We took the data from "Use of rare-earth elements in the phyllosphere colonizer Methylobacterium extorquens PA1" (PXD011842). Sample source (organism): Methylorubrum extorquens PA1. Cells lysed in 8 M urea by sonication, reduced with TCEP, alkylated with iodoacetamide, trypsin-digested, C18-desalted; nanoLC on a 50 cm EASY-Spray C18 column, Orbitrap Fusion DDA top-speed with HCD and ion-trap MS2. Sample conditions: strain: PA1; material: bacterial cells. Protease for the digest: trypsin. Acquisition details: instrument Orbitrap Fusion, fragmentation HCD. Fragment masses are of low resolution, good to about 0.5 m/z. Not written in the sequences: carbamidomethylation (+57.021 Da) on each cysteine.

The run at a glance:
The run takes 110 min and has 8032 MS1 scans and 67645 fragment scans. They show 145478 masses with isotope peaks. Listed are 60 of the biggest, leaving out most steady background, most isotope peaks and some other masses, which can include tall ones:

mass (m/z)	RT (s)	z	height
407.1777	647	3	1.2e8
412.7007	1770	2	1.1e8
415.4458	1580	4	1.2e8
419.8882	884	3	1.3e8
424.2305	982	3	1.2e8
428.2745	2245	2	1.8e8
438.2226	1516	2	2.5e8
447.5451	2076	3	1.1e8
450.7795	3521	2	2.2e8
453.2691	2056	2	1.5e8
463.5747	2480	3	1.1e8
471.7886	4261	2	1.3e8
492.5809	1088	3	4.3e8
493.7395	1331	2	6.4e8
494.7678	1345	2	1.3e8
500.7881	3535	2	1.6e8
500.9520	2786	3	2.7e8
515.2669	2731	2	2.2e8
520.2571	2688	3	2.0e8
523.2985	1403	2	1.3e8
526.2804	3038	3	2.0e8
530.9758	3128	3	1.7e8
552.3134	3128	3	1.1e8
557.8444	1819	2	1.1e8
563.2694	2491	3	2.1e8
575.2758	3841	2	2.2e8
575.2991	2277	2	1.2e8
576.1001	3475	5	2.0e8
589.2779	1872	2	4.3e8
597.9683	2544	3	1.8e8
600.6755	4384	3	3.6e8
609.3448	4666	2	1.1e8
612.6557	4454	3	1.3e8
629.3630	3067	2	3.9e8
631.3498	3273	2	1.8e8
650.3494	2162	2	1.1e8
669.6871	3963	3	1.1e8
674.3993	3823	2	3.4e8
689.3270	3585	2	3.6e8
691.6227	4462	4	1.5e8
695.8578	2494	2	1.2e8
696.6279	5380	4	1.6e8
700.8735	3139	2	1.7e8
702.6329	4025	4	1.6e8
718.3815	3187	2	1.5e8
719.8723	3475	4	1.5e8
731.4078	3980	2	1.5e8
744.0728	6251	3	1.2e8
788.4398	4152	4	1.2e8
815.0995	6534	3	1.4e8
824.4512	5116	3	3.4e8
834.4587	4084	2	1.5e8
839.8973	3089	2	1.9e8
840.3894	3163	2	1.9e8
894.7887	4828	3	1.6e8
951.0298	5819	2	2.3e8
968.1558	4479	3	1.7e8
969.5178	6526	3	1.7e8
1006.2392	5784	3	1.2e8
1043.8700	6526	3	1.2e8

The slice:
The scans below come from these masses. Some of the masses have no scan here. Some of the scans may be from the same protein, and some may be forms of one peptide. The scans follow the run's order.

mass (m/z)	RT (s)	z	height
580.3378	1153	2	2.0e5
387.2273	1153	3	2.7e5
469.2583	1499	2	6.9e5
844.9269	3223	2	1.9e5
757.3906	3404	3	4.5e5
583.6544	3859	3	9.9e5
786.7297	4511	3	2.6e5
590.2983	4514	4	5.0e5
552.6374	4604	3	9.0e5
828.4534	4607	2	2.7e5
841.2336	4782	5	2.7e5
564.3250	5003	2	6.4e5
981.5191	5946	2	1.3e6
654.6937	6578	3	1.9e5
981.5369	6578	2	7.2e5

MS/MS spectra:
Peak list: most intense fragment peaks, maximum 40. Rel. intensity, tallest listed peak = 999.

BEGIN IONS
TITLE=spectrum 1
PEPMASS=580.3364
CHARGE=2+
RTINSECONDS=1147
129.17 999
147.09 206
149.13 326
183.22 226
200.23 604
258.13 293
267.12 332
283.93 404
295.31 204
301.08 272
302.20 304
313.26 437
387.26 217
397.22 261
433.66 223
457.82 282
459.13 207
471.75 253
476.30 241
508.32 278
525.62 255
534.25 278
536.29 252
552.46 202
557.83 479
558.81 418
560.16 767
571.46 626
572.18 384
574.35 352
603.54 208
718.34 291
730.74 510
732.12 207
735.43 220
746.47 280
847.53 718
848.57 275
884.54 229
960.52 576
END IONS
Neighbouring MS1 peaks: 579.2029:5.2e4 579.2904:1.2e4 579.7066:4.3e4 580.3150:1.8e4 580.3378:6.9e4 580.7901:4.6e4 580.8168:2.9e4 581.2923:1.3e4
Explained peaks: y1 +K 147.09, y6 574.35, y8 +AT 746.47, y9 +T 847.53, y10 +L 960.52, b2 +AK 200.23, b3 +L 313.26, y1-H2O 129.17, y3-NH3 258.13, b2-NH3 183.22, b3-H2O 295.31, b4-NH3 397.22, prec-H2O++ 571.46, prec-NH3++ 572.18, y9 M+1 848.57
Best hit: AKLTATGEIAGK
Confidence: good
Protein: Methylmalonyl Co-A mutase-associated GTPase MeaB (meaB, A0AAX3WFM6, Methylorubrum extorquens)

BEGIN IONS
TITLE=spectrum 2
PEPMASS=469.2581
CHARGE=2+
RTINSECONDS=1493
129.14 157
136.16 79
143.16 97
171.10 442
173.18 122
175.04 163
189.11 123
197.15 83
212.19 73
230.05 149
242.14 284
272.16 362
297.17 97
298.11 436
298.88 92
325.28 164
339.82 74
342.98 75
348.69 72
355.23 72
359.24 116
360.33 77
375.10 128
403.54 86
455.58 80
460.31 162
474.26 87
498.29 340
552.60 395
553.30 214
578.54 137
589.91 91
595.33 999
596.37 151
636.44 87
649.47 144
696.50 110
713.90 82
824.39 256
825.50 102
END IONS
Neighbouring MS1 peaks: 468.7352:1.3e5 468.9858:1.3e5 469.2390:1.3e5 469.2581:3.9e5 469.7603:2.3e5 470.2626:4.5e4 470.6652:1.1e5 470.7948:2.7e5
Explained peaks: y1 +R 175.04, y2 +P 272.16, y4 +PE 498.29, y5 +P 595.33, y5++ 298.11, y6 +T 696.50, y6++ 348.69, y8 +GA 824.39, b2 +IG 171.10, b3 +A 242.14, y6-H2O++ 339.82, b4-H2O 325.28, a2 143.16, prec-H2O++ 460.31, y5 M+1 596.37, y8 M+1 825.50
Best hit: IGATPPEPR
Confidence: firm
Protein: Thymidine phosphorylase (deoA, A0AAX3W9F8, Methylorubrum extorquens)

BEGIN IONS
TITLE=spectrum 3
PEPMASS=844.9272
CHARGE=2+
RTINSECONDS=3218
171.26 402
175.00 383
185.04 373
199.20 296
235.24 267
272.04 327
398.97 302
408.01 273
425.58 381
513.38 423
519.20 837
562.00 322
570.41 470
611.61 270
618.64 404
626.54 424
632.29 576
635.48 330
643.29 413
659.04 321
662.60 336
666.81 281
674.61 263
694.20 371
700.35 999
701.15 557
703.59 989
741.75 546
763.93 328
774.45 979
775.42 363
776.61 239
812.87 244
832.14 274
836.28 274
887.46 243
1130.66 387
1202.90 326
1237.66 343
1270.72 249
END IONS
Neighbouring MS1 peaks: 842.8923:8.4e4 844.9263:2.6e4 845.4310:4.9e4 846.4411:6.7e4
Explained peaks: y1 +R 175.00, y4 +SQE 519.20, y5 +L 632.29, y6 +A 703.59, y7 +A 774.45, y8 +L 887.46, y10 +EN 1130.66, y13++ +PTA 700.35, b3-H2O 272.04, y7 M+1 775.42
Best hit: STTPTAENLAALSQER
Confidence: firm
Protein: HEAT repeat domain-containing protein (KEC54_01305, A0AAX3WHN7, Methylorubrum extorquens)

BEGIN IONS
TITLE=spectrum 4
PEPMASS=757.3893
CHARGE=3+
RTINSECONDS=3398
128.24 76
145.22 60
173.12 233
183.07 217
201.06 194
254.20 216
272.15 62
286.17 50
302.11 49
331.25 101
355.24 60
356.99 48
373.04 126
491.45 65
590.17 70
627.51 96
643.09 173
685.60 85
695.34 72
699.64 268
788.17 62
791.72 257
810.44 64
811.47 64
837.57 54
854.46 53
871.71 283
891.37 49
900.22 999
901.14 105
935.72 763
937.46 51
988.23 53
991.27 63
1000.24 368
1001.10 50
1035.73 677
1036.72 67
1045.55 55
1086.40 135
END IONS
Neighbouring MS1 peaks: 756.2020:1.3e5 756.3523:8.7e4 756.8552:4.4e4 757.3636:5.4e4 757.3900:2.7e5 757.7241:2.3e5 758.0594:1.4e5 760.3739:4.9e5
Explained peaks: y2 +RR 331.25, y6 685.60, y12++ 643.09, y13++ +I 699.64, y15++ +AI 791.72, y16++ +C 871.71, y17++ +G 900.22, y18++ +A 935.72, y19++ +E 1000.24, y20++ +A 1035.73, y21++ +T 1086.40, b2 +VT 201.06, b3 +A 272.15, b2-H2O 183.07, b3-H2O 254.20, a2 173.12
Best hit: VTAEAGCAIIGQTAELAPADRR
Confidence: firm
Protein: Thymidine phosphorylase (deoA, A0AAX3W9F8, Methylorubrum extorquens)

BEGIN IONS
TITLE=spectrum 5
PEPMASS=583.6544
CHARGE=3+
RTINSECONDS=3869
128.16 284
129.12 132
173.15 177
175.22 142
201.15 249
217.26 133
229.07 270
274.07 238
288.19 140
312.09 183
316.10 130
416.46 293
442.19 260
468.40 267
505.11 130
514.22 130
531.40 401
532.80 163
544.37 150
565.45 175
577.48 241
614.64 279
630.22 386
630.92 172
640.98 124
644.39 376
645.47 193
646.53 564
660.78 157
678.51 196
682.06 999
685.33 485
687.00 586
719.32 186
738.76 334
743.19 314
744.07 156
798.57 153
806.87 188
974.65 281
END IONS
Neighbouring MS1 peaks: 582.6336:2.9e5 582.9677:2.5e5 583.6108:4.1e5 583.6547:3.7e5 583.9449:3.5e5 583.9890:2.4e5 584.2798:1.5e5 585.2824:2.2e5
Explained peaks: y1 +R 175.22, y2 +I 288.19, y3++ +G 173.15, y4 +P 442.19, y8 798.57, y9++ +H 468.40, y13++ 646.53, y14++ +A 682.06, y15++ +L 738.76, b3 +AAM 274.07, y10++ or b11++ 532.80, y7 or b8 685.33
Best hit: AAMLAGAVEHLAATPGIR
Confidence: firm
Protein: 2-amino-4-hydroxy-6-hydroxymethyldihydropteridine pyrophosphokinase (folK, A0AAX3WJY3, Methylorubrum extorquens)

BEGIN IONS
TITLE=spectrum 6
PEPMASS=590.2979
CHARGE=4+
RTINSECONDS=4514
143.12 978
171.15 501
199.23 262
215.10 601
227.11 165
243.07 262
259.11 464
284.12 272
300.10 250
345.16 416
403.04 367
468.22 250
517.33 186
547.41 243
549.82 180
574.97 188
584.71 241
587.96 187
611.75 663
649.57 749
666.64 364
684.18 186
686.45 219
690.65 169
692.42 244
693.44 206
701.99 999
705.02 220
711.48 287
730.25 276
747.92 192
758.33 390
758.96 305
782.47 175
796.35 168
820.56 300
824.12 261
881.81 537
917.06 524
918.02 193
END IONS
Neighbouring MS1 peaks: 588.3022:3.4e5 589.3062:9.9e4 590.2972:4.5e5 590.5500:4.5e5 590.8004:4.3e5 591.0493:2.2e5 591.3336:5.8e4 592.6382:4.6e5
Explained peaks: y4 517.33, y4++ 259.11, y6++ +GD 345.16, y12++ 666.64, y13++ +A 701.99, y14++ +I 758.33, y15++ +M 824.12, y15+++ 549.82, y16++ +D 881.81, y16+++ 587.96, y17++ +A 917.06, y18+++ +L 649.57, y19+++ +E 692.42, y20+++ +L 730.25, b2 +GI 171.15, b3 +L 284.12, b14-H2O++ 711.48, a2 143.12, y17+++ or b12-H2O++ 611.75
Best hit: GILELADMIAVNKADDGDGERR
Confidence: firm
Protein: Methylmalonyl Co-A mutase-associated GTPase MeaB (meaB, A0AAX3WFM6, Methylorubrum extorquens)

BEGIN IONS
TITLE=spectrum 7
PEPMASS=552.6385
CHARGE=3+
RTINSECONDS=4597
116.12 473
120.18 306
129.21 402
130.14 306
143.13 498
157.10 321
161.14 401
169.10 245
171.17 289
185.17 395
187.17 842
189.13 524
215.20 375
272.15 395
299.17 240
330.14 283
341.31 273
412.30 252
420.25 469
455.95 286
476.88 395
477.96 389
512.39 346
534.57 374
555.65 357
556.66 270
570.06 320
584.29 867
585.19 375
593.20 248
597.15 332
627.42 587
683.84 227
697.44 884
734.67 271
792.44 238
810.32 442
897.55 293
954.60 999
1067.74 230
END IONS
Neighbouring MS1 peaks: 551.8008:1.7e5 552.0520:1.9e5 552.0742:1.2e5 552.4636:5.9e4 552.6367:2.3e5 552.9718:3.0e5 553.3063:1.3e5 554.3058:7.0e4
Explained peaks: y3 +GHK 341.31, y4 +A 412.30, y6 +TA 584.29, y7 +L 697.44, y9 +SL 897.55, y10 +G 954.60, y11 +L 1067.74, y11++ 534.57, y12++ +A 570.06, y13++ +D 627.42, y14++ +I 683.84, y15++ +T 734.67, b2 +ST 189.13, y1-H2O 129.21, y8-H2O 792.44, b3-H2O 272.15, a2 161.14, y3++ or b2-H2O 171.17, y6 M+1 585.19
Best hit: STTIDALGSLLTAAGHK
Confidence: firm
Protein: Methylmalonyl Co-A mutase-associated GTPase MeaB (meaB, A0AAX3WFM6, Methylorubrum extorquens)

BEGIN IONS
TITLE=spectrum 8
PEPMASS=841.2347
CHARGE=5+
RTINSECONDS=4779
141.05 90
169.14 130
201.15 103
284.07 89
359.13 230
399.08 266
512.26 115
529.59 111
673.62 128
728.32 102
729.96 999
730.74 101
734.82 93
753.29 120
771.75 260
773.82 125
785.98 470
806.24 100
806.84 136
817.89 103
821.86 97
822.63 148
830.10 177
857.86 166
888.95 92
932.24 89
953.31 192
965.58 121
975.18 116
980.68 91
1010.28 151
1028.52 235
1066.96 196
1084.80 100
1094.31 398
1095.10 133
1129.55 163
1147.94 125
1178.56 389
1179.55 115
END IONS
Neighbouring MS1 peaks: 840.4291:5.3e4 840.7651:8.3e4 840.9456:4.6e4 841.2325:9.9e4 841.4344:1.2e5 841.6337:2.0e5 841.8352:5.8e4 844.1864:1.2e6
Explained peaks: no ion series assigned
Best hit: unidentified

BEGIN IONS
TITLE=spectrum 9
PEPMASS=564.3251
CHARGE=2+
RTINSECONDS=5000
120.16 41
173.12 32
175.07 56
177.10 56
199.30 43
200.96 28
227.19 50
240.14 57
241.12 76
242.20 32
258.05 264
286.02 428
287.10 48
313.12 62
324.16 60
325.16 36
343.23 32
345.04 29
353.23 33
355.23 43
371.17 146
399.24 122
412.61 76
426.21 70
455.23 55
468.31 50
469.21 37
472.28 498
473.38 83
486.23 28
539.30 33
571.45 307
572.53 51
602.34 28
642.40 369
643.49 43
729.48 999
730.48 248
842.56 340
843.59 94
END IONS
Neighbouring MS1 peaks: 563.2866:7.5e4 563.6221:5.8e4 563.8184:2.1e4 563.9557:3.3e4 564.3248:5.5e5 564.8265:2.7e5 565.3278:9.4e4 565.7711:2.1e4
Explained peaks: y1 +R 175.07, y6 729.48, y7 +I 842.56, b2 +TA 173.12, b3 +L 286.02, b4 +I 399.24, a3 258.05, a4 371.17, a5 486.23, y6 M+1 730.48, y7 M+1 843.59
Best hit: TALIDPTQLR
Confidence: tentative
Competing matches: EAGLNLGNVIK [speculative]
Protein: Uncharacterized protein (KEC54_19920, A0AAX3WB26, Methylorubrum extorquens), if the peptide is right

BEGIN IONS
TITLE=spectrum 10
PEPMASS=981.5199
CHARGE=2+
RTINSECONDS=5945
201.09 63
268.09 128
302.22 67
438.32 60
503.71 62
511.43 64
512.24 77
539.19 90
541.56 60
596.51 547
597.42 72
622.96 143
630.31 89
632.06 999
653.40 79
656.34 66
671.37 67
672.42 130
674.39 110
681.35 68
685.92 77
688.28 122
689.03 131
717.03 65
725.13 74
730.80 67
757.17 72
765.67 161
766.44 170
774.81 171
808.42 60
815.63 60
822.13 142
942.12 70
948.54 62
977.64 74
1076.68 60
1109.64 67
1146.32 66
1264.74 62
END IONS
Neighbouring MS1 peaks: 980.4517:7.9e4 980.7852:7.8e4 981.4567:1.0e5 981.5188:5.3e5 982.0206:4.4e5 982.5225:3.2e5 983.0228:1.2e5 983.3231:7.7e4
Explained peaks: y3 +IGL 302.22, b11 948.54, b13 +GA 1076.68, b13++ 539.19, b14++ +D 596.51, b15++ +A 632.06, b16++ +I 688.28, b18++ +AT 774.81, b15-H2O++ 622.96, b18-H2O++ 765.67, b19-H2O++ 822.13, a8 681.35
Best hit: AVAGGEHSPAAGADAIATLIGL
Confidence: good
Protein: Methylmalonyl Co-A mutase-associated GTPase MeaB (meaB, A0AAX3WFM6, Methylorubrum extorquens)

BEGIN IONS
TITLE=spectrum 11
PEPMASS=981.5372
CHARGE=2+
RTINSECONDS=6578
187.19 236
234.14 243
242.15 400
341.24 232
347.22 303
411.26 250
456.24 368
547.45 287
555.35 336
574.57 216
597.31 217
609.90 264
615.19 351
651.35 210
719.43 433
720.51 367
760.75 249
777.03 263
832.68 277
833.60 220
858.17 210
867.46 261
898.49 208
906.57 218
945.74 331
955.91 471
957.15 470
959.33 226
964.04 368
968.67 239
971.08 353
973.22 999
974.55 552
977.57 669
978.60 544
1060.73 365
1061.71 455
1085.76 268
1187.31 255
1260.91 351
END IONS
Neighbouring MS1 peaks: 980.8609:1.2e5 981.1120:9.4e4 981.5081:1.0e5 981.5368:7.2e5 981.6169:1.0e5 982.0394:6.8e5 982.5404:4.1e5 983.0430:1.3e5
Explained peaks: y2 +SK 234.14, y3 +L 347.22, y5 +SI 547.45, y7 +TA 719.43, y8 +I 832.68, y9 +L 945.74, y10 +D 1060.73, y12 +SL 1260.91, b5-H2O 456.24, b6-H2O 555.35, a2 187.19
Best hit: DVTGTVESLDLITASILSK
Confidence: good
Protein: Thymidine phosphorylase (deoA, A0AAX3W9F8, Methylorubrum extorquens)

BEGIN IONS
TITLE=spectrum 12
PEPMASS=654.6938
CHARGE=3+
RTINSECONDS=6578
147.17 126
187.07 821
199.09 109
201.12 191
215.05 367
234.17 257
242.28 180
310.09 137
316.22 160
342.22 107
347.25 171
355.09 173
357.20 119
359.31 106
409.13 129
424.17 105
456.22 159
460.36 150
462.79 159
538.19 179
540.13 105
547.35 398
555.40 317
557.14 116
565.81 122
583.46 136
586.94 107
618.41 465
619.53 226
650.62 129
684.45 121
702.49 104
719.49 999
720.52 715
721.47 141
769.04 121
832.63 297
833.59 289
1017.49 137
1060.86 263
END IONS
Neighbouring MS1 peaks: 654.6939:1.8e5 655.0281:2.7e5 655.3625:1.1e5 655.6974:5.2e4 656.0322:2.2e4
Same neutral mass as scan 11, at another charge and at about the same time. Recurring here: that scan's y2, y3, y5, y7 and y8.
Explained peaks: y1 +K 147.17, y2 +S 234.17, y3 +L 347.25, y4 +I 460.36, y5 +S 547.35, y6 +A 618.41, y7 +T 719.49, y8 +I 832.63, b2 +DV 215.05, b3 +T 316.22, b10 1017.49, b11++ +L 565.81, b4-H2O 355.09, b5-H2O 456.22, a2 187.07, b7 or y7-NH3 702.49, y6 M+1 619.53
Best hit: DVTGTVESLDLITASILSK
Confidence: firm
Protein: Thymidine phosphorylase (deoA, A0AAX3W9F8, Methylorubrum extorquens)

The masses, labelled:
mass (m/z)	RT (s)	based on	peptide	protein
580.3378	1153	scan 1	AKLTATGEIAGK	meaB
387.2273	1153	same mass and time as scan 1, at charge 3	AKLTATGEIAGK	meaB
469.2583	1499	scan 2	IGATPPEPR	deoA
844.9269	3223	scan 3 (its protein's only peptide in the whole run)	STTPTAENLAALSQER	HEAT repeat domain-containing protein (A0AAX3WHN7) (rests on one peptide)
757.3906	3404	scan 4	VTAEAGCAIIGQTAELAPADRR	deoA
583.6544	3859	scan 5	AAMLAGAVEHLAATPGIR	folK
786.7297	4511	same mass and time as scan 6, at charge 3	GILELADMIAVNKADDGDGERR	meaB
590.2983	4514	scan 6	GILELADMIAVNKADDGDGERR	meaB
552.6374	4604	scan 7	STTIDALGSLLTAAGHK	meaB
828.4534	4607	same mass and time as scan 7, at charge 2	STTIDALGSLLTAAGHK	meaB
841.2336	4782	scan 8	unknown	-
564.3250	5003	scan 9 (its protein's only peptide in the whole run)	TALIDPTQLR (uncertain)	Uncharacterized protein (A0AAX3WB26), if the peptide is right (rests on one peptide)
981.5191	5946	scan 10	AVAGGEHSPAAGADAIATLIGL	meaB
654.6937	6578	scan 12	DVTGTVESLDLITASILSK	deoA
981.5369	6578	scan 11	DVTGTVESLDLITASILSK	deoA

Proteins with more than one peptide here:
- Scans 1, 6, 7 and 10: 4 peptides of Methylmalonyl Co-A mutase-associated GTPase MeaB (meaB, A0AAX3WFM6, Methylorubrum extorquens). These scans cover residues 69-85, 190-211, 260-271 and 308-329 of its 329 residues.
- Scans 2, 4, 11 and 12: 3 peptides of Thymidine phosphorylase (deoA, A0AAX3W9F8, Methylorubrum extorquens). These scans cover residues 142-163, 169-187 and 420-428 of its 436 residues.